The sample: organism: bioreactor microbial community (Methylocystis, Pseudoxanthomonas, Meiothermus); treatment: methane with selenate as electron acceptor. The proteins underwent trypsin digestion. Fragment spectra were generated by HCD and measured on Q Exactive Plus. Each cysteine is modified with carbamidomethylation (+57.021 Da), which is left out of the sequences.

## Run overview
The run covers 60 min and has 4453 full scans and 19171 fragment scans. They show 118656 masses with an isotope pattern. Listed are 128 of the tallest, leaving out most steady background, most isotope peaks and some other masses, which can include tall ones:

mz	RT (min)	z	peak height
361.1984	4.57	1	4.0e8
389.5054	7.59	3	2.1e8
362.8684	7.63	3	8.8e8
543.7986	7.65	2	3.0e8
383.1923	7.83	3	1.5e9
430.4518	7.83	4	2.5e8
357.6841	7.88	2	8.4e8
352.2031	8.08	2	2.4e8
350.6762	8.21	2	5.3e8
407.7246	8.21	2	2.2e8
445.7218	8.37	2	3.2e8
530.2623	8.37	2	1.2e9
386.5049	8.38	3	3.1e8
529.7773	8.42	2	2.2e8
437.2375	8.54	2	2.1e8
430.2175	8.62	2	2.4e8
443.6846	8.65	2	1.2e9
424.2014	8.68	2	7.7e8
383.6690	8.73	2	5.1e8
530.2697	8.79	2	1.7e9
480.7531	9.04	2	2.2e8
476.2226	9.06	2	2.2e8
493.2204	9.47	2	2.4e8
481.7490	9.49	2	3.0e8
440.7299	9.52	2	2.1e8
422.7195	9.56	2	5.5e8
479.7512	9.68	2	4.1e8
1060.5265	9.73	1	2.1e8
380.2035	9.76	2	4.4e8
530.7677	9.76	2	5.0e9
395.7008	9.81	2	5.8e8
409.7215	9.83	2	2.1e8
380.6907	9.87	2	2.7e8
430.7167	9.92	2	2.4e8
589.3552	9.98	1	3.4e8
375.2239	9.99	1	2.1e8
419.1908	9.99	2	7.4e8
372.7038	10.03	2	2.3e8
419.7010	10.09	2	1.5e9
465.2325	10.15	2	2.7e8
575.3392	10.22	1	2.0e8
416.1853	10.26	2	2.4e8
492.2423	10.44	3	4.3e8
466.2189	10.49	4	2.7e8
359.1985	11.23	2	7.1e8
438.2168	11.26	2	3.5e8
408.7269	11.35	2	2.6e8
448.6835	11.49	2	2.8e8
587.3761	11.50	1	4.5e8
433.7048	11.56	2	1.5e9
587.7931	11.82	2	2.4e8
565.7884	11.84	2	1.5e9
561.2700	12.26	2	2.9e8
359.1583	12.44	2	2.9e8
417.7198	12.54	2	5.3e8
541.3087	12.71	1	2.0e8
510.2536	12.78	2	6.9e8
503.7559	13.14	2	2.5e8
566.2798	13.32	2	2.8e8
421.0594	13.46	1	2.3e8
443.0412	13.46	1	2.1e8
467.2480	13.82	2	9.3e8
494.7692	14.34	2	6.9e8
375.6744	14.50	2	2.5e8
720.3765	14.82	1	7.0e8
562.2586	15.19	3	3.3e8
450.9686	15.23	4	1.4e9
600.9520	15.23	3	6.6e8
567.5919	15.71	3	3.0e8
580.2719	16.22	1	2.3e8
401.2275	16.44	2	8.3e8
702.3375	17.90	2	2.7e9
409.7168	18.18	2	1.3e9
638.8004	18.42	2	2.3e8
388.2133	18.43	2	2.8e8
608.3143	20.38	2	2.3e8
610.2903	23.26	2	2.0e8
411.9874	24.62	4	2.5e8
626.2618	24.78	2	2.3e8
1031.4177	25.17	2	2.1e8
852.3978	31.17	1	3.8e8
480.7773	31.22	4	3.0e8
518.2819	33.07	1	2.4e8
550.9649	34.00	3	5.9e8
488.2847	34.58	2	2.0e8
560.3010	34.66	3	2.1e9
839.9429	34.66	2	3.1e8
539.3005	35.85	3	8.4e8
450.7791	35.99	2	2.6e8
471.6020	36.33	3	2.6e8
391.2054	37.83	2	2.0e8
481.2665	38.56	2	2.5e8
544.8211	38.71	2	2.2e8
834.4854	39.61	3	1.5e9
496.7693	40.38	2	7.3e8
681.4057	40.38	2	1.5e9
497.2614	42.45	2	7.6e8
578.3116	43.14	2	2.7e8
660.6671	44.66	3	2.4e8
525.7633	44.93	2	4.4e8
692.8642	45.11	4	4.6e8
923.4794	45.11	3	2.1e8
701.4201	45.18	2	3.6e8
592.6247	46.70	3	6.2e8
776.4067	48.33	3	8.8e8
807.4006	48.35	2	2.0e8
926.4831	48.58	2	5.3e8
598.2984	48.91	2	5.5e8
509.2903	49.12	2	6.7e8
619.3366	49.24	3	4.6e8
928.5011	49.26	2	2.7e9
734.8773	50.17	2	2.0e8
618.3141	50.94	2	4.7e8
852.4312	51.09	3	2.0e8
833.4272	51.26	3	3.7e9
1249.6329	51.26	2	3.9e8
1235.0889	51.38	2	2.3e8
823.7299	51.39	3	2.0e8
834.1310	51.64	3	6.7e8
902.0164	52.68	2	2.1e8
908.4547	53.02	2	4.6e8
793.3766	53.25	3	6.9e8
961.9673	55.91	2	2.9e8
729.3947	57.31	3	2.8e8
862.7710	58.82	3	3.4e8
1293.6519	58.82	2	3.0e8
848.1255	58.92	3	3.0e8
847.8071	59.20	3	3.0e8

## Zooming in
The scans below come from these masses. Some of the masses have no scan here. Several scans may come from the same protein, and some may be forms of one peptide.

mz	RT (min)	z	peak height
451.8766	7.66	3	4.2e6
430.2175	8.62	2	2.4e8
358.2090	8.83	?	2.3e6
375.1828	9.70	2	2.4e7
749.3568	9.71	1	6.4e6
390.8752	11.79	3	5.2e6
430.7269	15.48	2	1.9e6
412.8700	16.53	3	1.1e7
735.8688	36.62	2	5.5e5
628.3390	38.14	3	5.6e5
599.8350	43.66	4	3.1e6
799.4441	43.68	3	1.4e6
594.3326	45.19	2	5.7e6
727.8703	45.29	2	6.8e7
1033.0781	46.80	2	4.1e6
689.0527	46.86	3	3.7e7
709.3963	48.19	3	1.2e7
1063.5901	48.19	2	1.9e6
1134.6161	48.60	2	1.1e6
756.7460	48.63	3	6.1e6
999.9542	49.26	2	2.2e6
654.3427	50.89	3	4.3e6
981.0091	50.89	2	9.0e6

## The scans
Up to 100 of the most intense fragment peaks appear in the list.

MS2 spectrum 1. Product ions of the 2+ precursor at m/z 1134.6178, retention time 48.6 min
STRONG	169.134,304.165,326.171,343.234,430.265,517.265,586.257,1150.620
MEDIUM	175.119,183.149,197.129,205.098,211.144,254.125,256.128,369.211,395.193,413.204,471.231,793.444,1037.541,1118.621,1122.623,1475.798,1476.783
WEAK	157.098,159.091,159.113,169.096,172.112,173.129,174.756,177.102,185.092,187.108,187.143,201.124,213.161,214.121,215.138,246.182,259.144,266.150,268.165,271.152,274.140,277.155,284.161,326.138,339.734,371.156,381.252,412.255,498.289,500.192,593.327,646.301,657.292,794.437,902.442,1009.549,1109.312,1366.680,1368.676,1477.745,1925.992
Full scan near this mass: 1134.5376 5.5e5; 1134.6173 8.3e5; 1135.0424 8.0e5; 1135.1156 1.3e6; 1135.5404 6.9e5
Possible sequences:
#1 NRAEDAPIGLIPIDSLYSPVK, 0.99
Annotated peaks:
343.234 y3
586.257 b5
430.265 y4
1150.620 b11
169.134 PV-28 internal
326.171 PID internal
1475.798 b14
197.129 PV internal
1122.623 a11
183.149 PI-28 internal
1037.541 b10
793.444 y7
413.204 PIDS internal
211.144 PI internal
471.231 b4
254.125 b2-17
185.092 SP internal
246.182 y2
657.292 b6
284.161 SPV internal
412.255 y4-18
593.327 y5
1925.992 b18
1009.549 a10
381.252 PIGL internal
173.129 SL-28 internal
271.152 b2
201.124 SL internal
277.155 LY internal
266.150 SPV-18 internal
268.165 PIG internal
157.098 SP-28 internal
169.096 AP internal

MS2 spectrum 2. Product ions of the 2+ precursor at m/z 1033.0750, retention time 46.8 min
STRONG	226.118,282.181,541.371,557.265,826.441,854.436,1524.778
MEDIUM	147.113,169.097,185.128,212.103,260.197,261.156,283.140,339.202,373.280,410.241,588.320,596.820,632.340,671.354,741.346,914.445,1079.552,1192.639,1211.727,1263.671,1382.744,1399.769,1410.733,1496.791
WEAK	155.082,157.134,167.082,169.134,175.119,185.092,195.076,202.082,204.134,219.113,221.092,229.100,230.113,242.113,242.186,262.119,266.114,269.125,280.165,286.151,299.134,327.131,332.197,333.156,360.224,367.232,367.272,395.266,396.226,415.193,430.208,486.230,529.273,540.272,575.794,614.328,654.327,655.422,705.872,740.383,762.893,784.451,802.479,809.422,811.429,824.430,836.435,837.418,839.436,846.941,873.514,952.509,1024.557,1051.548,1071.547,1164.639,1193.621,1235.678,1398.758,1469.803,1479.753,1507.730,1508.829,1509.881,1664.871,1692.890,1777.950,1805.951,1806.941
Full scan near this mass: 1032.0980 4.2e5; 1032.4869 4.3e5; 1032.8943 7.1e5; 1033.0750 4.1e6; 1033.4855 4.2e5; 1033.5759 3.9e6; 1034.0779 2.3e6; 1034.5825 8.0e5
Possible sequences:
#1 REEAAPSIPQLAFNPALLK, 0.99
Annotated peaks:
854.436 b8
1524.778 b14
826.441 a8
541.371 y5
282.181 PAL internal
226.118 PQ internal
557.265 b5
169.097 AP internal
1410.733 b13
260.197 y2
1211.727 y11
1263.671 b12
147.113 y1
339.202 IPQ internal
212.103 NP internal
671.354 PQLAFN internal
1079.552 b10
410.241 PQLA internal
596.820 b11(2+)
632.340 b12(2+)
373.280 y3
1496.791 a14
1192.639 b11
283.140 NPA internal
185.128 LA internal
1382.744 a13
741.346 b7
1777.950 a17
1164.639 a11
1235.678 a12
1664.871 a16
415.193 b3
654.327 b6
157.134 LA-28 internal
655.422 y6
395.266 PALL internal
1692.890 b16
836.435 b8-18
262.119 FN internal
529.273 a5
705.872 b13(2+)
540.272 b10(2+)
1806.941 b17+i
486.230 b4
802.479 y7
242.186 y2-18
762.893 b14(2+)
837.418 b8-17
811.429 b15(2+)
1024.557 precursor-17(2+)
1805.951 b17
430.208 AFNP internal
1051.548 a10
396.226 NPAL internal
873.514 y8
332.197 LAF internal
846.941 b16(2+)
286.151 b2
167.082 PS-18 internal
269.125 b2-17
333.156 AFN internal
185.092 PS internal
1507.730 b14-17
219.113 AF internal

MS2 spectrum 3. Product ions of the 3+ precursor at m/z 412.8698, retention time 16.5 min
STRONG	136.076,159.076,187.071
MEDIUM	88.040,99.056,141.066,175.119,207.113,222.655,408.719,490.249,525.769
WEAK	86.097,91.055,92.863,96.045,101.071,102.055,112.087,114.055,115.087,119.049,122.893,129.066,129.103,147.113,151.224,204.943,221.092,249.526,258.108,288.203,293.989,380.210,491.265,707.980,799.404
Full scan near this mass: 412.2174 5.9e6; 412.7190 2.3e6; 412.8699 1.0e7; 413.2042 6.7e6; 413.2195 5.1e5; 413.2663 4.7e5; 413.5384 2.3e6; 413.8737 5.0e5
Possible sequences:
#1 DAAYGAQ[Deamidated]DIRR, 0.95
Annotated peaks:
159.076 a2
136.076 imm Y
187.071 b2
175.119 y1
408.719 y7(2+)
222.655 y3(2+)
525.769 y9(2+)
490.249 y8(2+)
88.040 a1
86.097 imm L/I
799.404 y7-17
101.071 GA-28 internal
258.108 b3
112.087 imm R-17
129.066 GA internal
380.210 y6(2+)
221.092 YG internal

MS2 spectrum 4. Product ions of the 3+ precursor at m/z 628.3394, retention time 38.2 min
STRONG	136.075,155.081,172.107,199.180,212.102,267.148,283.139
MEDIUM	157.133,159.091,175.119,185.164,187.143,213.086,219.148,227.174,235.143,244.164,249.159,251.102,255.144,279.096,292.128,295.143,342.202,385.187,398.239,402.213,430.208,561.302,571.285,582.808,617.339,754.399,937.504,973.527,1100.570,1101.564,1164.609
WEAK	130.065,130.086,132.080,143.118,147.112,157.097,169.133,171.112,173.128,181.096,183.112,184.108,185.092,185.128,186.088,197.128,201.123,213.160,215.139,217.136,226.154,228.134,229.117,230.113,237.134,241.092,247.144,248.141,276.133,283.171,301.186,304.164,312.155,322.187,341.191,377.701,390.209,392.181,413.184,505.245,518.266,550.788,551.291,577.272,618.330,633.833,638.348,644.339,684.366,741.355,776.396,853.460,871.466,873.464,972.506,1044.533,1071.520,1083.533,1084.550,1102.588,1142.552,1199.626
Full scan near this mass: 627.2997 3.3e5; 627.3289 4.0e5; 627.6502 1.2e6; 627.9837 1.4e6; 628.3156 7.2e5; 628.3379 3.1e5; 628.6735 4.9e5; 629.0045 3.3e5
Possible sequences:
#1 LLDYITPDVVHVQSAGR, 0.99
Annotated peaks:
136.075 imm Y
199.180 a2
754.399 y7
175.119 y1
342.202 b3
1164.609 y11
617.339 y6
227.174 b2
582.808 y11(2+)
853.460 y8
518.266 y5
377.701 y7(2+)
633.833 b11(2+)
390.209 y4

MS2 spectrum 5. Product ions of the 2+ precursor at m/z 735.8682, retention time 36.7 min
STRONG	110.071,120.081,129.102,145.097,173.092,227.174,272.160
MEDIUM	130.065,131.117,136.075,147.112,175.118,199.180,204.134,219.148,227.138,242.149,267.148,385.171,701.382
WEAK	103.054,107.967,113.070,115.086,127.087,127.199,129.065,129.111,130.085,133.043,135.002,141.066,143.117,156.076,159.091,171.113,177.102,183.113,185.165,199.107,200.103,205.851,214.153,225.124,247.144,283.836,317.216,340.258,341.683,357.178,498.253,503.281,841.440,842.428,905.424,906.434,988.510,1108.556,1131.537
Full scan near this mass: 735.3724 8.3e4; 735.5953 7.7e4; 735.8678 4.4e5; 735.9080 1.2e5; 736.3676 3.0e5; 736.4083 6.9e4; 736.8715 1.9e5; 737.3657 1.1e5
Possible sequences:
#1 TAVFFGM[Oxidation]PTGQ[Deamidated]IGK, 0.95
Annotated peaks:
173.092 b2
120.081 imm F
145.097 a2
272.160 b3
129.102 y1-18
204.134 y2
701.382 y7
219.148 VF-28 internal
147.112 y1
385.171 PTGQ[Deamidated] internal
503.281 y5
247.144 VF internal
841.440 y9-64
317.216 y3
143.117 AV-28 internal
171.113 AV internal
199.107 PT internal
498.253 PTGQ[Deamidated]I internal
130.085 y1-17
988.510 y10-64
357.178 GQ[Deamidated]IG internal

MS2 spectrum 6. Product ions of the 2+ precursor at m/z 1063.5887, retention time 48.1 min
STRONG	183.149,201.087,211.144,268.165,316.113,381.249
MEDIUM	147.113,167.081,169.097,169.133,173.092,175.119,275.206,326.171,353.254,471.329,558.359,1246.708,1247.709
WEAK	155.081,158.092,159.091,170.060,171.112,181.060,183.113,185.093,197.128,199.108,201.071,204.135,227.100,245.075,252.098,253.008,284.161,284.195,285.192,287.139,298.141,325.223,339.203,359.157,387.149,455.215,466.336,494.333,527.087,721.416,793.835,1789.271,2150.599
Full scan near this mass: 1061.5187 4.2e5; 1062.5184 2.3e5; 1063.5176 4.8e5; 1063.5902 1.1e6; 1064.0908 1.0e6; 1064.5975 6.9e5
Possible sequences:
#1 AEDAPIGLIPIDSLYSPVKK, 0.90
Annotated peaks:
268.165 PIG internal
381.249 PIGL internal
316.113 b3
201.087 b2
173.092 a2
471.329 y4
1247.709 y11+i
1246.708 y11
558.359 y5
275.206 y2
326.171 PID internal
147.113 y1
284.195 IGL internal
387.149 b4
325.223 PVK internal
494.333 PIGLI internal
359.157 a4
339.203 APIG internal
721.416 y6
284.161 SPV internal

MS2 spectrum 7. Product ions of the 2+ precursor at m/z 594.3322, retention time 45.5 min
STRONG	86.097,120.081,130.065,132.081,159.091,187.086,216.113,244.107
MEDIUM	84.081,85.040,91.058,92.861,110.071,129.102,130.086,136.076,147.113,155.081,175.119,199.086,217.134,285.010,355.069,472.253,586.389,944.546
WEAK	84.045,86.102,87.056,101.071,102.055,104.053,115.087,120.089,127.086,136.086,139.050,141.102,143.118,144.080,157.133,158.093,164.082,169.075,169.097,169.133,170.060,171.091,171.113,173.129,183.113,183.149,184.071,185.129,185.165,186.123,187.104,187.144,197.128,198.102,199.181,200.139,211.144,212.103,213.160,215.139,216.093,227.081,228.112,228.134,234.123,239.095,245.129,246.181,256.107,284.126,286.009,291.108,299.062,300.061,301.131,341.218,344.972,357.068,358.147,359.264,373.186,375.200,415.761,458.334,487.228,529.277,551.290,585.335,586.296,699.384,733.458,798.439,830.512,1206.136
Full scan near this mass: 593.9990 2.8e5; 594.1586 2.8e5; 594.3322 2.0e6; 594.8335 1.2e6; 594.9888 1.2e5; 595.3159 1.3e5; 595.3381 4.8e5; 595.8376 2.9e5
Possible sequences:
#1 GWGGPFGAVIVK, 0.99
Annotated peaks:
86.097 imm L/I
216.113 a2
120.081 imm F
159.091 imm W
244.107 b2
147.113 y1
129.102 y1-18
84.081 imm K-17
130.086 y1-17
944.546 y10
586.389 y6
472.253 PFGAV internal
359.264 y3
246.181 y2
733.458 y7
373.186 PFGA internal
341.218 GAVI internal
458.334 y4
830.512 y8
212.103 GGP internal
228.134 GAV internal
585.335 PFGAVI internal
375.200 FGAV internal
301.131 b3
415.761 y8(2+)
358.147 b4

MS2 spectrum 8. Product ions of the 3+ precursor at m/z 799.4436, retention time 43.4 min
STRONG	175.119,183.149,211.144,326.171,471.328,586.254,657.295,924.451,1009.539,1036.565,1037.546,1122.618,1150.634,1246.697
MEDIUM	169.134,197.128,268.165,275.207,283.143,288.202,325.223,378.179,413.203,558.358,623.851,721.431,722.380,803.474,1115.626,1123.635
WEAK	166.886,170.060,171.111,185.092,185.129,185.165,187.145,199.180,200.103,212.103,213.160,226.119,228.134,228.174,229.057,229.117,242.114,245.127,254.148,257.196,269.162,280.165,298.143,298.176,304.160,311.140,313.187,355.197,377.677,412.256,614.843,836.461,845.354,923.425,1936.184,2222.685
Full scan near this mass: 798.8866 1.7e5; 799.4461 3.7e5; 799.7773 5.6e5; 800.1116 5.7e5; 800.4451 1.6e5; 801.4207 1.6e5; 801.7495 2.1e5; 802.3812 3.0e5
Against scan 1, this peptide measures about 128.09 Da heavier. The peaks in common include that scan's b5, b6, b10 and b11. Moved by the same mass: that scan's y3 to 471.328 (y4 here), y4 to 558.358 (y5 here), y5 to 721.431 (y6 here).
Possible sequences:
#1 NRAEDAPIGLIPIDSLYSPVKK, 0.99
Annotated peaks:
924.451 b9
1246.697 y11
183.149 PI-28 internal
1037.546 b10
657.295 b6
211.144 PI internal
586.254 b5
1150.634 b11
1036.565 y9
326.171 PID internal
471.328 y4
1122.618 a11
1009.539 a10
268.165 PIG internal
558.358 y5
197.128 PV internal
275.207 y2
325.223 PVK internal
721.431 y6
169.134 PV-28 internal
623.851 y11(2+)
413.203 PIDS internal
377.677 b7(2+)
614.843 y11-18(2+)
185.092 SP internal
412.256 SPVK internal
229.117 ID internal
171.111 IG internal
257.196 y2-18

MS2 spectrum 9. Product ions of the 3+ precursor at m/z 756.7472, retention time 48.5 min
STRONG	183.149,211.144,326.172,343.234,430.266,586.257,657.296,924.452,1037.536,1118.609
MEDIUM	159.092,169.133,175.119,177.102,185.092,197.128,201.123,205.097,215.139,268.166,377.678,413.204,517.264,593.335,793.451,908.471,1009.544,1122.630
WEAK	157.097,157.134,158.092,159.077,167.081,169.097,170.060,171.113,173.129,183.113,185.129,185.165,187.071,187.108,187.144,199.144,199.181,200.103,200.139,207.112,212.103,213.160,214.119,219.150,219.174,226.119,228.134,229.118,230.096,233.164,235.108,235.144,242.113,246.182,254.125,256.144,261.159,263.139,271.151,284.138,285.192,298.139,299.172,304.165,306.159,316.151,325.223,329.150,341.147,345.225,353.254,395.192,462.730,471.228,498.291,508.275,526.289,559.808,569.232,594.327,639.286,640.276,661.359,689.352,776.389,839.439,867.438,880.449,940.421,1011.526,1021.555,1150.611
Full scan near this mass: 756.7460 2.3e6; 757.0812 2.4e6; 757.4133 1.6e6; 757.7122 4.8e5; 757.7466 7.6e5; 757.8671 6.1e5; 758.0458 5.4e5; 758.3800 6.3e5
The same neutral mass as scan 1, at another charge and at about the same time. Recurring here: scan 1's b6, b10, b11, y2, y3, y4, y5 and y7.
Possible sequences:
#1 NRAEDAPIGLIPIDSLYSPVK, 0.99
Annotated peaks:
924.452 b9
1118.609 y10
657.296 b6
343.234 y3
586.257 b5
1037.536 b10
326.172 PID internal
430.266 y4
377.678 b7(2+)
1009.544 a10
413.204 PIDS internal
268.166 PIG internal
908.471 y8
593.335 y5
1122.630 a11
793.451 y7
298.139 IDS-18 internal
526.289 PIDSL internal
1150.611 b11
1021.555 y9
462.730 b9(2+)
254.125 b2-17
316.151 IDS internal
471.228 b4
246.182 y2
867.438 b8
839.439 a8
329.150 b6(2+)
559.808 y10(2+)
271.151 b2
689.352 PIDSLY internal
325.223 y3-18
639.286 b6-18
569.232 b5-17

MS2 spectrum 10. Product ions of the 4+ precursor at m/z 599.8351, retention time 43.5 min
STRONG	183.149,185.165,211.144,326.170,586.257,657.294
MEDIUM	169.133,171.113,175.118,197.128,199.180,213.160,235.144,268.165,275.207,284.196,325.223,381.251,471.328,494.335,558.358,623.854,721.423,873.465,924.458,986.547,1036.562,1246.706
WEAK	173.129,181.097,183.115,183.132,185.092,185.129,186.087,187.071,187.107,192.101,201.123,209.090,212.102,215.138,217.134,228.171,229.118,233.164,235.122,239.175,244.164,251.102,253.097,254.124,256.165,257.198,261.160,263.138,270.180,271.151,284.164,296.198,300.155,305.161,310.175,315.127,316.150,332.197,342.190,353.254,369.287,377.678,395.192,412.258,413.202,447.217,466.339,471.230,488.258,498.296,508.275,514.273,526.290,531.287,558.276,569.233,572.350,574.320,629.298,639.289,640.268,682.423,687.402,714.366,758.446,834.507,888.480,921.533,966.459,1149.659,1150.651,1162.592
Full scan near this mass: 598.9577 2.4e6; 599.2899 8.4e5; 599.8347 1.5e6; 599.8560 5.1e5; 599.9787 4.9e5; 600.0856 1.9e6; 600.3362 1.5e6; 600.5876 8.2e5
Same neutral mass as scan 8, at another charge and at about the same time. The peaks in common include that scan's b9, y2, y4, y5, y6, y9, y11 and y11(2+).
Possible sequences:
#1 NRAEDAPIGLIPIDSLYSPVKK, 0.99
Annotated peaks:
657.294 b6
586.257 b5
326.170 PID internal
471.328 y4
284.196 IGL internal
268.165 PIG internal
1246.706 y11
721.423 y6
381.251 PIGL internal
558.358 y5
275.207 y2
623.854 y11(2+)
1036.562 y9
325.223 PVK internal
494.335 PIGLI internal
924.458 b9
254.124 b2-17
471.230 b4
377.678 b7(2+)
921.533 y8
413.202 PIDS internal
271.151 b2
316.150 IDS internal
412.258 SPVK internal
629.298 a6
1149.659 y10
526.290 PIDSL internal
834.507 y7
569.233 b5-17
342.190 b3
257.198 y2-18
639.289 b6-18
640.268 b6-17

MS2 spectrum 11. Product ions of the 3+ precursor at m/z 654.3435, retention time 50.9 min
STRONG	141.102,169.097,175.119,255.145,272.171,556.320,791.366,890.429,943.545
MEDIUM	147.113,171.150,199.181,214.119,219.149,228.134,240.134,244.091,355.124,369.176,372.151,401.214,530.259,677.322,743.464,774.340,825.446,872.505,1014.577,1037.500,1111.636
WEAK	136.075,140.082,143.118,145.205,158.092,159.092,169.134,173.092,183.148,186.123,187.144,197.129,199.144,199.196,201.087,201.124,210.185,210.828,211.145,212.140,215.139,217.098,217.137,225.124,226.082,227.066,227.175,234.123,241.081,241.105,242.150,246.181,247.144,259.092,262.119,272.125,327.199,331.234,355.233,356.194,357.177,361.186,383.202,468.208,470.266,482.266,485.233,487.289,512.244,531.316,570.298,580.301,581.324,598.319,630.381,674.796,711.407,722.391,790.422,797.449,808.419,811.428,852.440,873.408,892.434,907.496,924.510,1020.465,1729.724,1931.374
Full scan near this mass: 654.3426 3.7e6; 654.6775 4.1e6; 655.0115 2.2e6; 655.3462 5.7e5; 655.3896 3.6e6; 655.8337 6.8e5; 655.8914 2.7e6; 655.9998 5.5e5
Possible sequences:
#1 ILQDQLNVFVNFEEPR, 0.99
Annotated peaks:
272.171 y2
791.366 y6
890.429 y7
255.145 y2-17
175.119 y1
677.322 y5
199.181 a2
244.091 QD internal
530.259 y4
1037.500 y8
372.151 QDQ internal
219.149 VF-28 internal
401.214 y3
825.446 b7
774.340 y6-17
214.119 NV internal
228.134 LN internal
227.175 b2
357.177 LQD internal
242.150 LQ internal
158.092 y1-17
598.319 b5
711.407 b6
1020.465 y8-17
262.119 NF internal
361.186 NVF internal
470.266 b4
797.449 a7
186.123 NV-28 internal
873.408 y7-17
924.510 b8
907.496 b8-17
512.244 y4-18
485.233 LQDQ internal
808.419 b7-17
247.144 VF internal
234.123 NF-28 internal
355.233 b3
327.199 LNV internal
241.081 EE-18 internal
383.202 y3-18
580.301 b5-18
356.194 QLN internal
259.092 EE internal

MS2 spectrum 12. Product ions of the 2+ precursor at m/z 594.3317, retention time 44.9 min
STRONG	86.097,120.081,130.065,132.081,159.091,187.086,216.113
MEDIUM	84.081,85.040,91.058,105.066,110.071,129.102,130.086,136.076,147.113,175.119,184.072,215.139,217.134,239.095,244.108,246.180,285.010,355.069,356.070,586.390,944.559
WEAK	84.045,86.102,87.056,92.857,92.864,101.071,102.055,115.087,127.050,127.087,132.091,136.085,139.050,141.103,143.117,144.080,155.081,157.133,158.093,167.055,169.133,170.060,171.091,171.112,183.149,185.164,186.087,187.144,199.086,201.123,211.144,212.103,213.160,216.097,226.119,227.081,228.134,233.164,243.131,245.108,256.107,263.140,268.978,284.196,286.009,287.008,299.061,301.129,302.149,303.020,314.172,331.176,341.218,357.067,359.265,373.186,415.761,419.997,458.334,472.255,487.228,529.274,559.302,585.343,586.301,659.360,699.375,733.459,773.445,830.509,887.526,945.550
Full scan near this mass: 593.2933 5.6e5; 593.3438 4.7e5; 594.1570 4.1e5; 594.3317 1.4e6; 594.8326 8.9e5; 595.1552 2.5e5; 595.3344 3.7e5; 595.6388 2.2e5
Same precursor as scan 7. The peaks in common include that scan's y2, y3, y4, y6, y7, y8, y8(2+) and y10.
Possible sequences:
#1 GWGGPFGAVIVK, 0.99
Annotated peaks:
86.097 imm L/I
120.081 imm F
216.113 a2
159.091 imm W
244.108 b2
147.113 y1
129.102 y1-18
84.081 imm K-17
130.086 y1-17
944.559 y10
246.180 y2
586.390 y6
359.265 y3
585.343 PFGAVI internal
733.459 y7
472.255 PFGAV internal
373.186 PFGA internal
228.134 GAV internal
458.334 y4
301.129 b3
302.149 GPF internal
887.526 y9
341.218 GAVI internal
830.509 y8
415.761 y8(2+)
212.103 GGP internal
284.196 AVI internal

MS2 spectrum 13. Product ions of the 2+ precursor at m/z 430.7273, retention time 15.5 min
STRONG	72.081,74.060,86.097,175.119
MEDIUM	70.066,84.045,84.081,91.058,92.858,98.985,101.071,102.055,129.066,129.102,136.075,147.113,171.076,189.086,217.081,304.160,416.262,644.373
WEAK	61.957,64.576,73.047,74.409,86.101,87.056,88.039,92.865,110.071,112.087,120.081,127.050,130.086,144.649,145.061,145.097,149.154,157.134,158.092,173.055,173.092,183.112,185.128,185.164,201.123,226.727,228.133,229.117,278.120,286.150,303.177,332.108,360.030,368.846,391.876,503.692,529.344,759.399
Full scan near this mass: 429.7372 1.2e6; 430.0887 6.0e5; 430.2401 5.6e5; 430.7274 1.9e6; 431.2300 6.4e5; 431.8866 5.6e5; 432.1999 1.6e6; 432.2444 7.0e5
Possible sequences:
#1 SEDLIQR, 0.75
Annotated peaks:
86.097 imm L/I
175.119 y1
101.071 imm Q
84.045 imm E-18
644.373 y5
416.262 y3
217.081 b2
189.086 a2
102.055 imm E
332.108 b3
303.177 y2
158.092 y1-17
88.039 imm D
529.344 y4
112.087 imm R-17
286.150 y2-17

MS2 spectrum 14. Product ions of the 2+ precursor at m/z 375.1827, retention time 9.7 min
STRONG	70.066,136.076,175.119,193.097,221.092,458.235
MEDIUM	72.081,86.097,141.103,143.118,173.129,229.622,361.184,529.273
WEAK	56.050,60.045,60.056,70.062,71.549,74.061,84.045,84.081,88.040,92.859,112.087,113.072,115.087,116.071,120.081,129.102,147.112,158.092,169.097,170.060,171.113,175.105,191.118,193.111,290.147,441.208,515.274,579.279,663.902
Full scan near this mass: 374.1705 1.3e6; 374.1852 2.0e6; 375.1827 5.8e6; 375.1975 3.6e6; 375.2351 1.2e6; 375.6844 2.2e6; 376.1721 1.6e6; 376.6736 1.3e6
Possible sequences:
#1 GYAPADR, 0.95
Annotated peaks:
193.097 a2
70.066 imm P
136.076 imm Y
175.119 y1
221.092 b2
458.235 y4
529.273 y5
361.184 y3
229.622 y4(2+)
141.103 AP-28 internal
169.097 AP internal
112.087 imm R-17
290.147 y2
158.092 y1-17
441.208 y4-17
88.040 imm D

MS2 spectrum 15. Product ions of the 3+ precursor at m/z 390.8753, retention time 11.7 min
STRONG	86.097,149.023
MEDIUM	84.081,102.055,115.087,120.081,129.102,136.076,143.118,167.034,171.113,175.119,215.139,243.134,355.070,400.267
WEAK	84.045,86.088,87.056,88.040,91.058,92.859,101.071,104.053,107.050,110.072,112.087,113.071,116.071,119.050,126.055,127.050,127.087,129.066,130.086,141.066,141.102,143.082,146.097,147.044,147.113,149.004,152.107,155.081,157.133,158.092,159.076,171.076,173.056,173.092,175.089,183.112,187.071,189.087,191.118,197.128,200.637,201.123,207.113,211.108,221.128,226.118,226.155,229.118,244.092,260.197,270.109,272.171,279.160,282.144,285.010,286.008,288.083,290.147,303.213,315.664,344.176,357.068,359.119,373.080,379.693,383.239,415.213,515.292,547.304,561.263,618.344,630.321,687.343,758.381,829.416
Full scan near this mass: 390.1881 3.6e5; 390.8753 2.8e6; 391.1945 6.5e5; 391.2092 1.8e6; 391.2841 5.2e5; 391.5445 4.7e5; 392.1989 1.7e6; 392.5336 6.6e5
Possible sequences:
#1 LEVAAGDDPKR, 0.99
Annotated peaks:
86.097 imm L/I
175.119 y1
215.139 a2
400.267 y3
84.081 imm K-17
102.055 imm E
243.134 b2
84.045 imm E-18
200.637 y3(2+)
687.343 y6
758.381 y7
379.693 y7(2+)
829.416 y8
88.040 imm D
515.292 y4
344.176 y6(2+)
158.092 y1-17
112.087 imm R-17
415.213 y8(2+)
303.213 y2
383.239 y3-17
244.092 AGD internal
630.321 y5
288.083 GDD internal
359.119 AGDD internal
315.664 y5(2+)

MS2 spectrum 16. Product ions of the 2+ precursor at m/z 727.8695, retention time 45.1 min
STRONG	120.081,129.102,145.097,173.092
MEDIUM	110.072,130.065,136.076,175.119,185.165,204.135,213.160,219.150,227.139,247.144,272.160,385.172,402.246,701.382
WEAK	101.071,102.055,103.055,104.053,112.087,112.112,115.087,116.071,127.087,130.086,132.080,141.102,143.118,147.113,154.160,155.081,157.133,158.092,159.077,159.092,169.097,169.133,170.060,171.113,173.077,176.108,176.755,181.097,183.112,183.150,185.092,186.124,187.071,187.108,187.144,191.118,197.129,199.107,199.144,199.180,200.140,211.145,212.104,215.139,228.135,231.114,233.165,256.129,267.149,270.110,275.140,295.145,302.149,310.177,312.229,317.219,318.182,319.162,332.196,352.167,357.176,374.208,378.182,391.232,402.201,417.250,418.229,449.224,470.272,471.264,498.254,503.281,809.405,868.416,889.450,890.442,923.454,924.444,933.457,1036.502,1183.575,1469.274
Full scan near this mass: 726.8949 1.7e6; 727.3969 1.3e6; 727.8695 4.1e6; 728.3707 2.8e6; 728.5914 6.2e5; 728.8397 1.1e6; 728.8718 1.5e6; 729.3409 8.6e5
Compared with scan 5, the neutral mass is about 16.00 Da lighter. Shared peaks include scan 5's b2, b3, y1, y2, y3, y5 and y7.
Possible sequences:
#1 TAVFFGMPTGQ[Deamidated]IGK, 0.95
Annotated peaks:
120.081 imm F
173.092 b2
145.097 a2
129.102 y1-18
272.160 b3
701.382 y7
204.135 y2
219.150 VF-28 internal
385.172 PTGQ[Deamidated] internal
247.144 VF internal
147.113 y1
267.149 FF-28 internal
130.086 y1-17
889.450 y9
317.219 y3
352.167 FFG internal
143.118 AV-28 internal
171.113 AV internal
199.107 PT internal
155.081 b2-18
1036.502 y10
498.254 PTGQ[Deamidated]I internal
503.281 y5
186.124 y2-18
295.145 FF internal
104.053 imm M
1183.575 y11
181.097 PT-18 internal
318.182 AVF internal
159.077 TG internal
187.071 GQ[Deamidated] internal
357.176 GQ[Deamidated]IG internal
256.129 PTG internal
187.108 y2-17

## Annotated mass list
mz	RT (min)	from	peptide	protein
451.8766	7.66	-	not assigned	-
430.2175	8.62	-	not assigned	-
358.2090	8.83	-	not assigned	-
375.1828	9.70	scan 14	GYAPADR	rpoA
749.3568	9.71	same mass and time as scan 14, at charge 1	GYAPADR	rpoA
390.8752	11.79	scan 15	LEVAAGDDPKR	rpoA
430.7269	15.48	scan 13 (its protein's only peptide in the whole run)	SEDLIQR (uncertain)	EAL domain-containing protein (A0A4Q8LGS5), if the peptide is right (rests on one peptide)
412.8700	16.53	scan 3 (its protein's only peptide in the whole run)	DAAYGAQ[Deamidated]DIRR	Paraslipin (A0ABX6EHY8) (rests on one peptide)
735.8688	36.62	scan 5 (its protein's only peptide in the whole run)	TAVFFGM[Oxidation]PTGQ[Deamidated]IGK	Heme-binding protein (A0A3G8M790) (rests on one peptide)
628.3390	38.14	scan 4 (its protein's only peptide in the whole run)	LLDYITPDVVHVQSAGR	sufC (rests on one peptide)
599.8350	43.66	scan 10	NRAEDAPIGLIPIDSLYSPVKK	rpoA
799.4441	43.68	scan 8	NRAEDAPIGLIPIDSLYSPVKK	rpoA
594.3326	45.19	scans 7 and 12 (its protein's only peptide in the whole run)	GWGGPFGAVIVK	CMP/dCMP-type deaminase domain-containing protein (A0A9W6LS03) (rests on one peptide)
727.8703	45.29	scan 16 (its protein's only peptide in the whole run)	TAVFFGMPTGQ[Deamidated]IGK	Heme-binding protein (A0A3G8M790) (rests on one peptide)
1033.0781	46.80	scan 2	REEAAPSIPQLAFNPALLK	rpoA
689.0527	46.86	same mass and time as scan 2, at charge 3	REEAAPSIPQLAFNPALLK	rpoA
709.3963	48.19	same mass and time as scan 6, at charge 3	AEDAPIGLIPIDSLYSPVKK	rpoA
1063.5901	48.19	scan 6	AEDAPIGLIPIDSLYSPVKK	rpoA
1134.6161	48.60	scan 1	NRAEDAPIGLIPIDSLYSPVK	rpoA
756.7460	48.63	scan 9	NRAEDAPIGLIPIDSLYSPVK	rpoA
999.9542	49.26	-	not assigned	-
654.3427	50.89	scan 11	ILQDQLNVFVNFEEPR	rpoA
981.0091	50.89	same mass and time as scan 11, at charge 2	ILQDQLNVFVNFEEPR	rpoA

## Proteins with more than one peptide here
- Scans 1, 2, 6, 8, 9, 10, 11, 14 and 15: 7 peptides of DNA-directed RNA polymerase subunit alpha (rpoA, A0ABX6EL25, Methylocystis rosea). These scans cover residues 16-26, 154-182 and 223-257 of its 339 residues.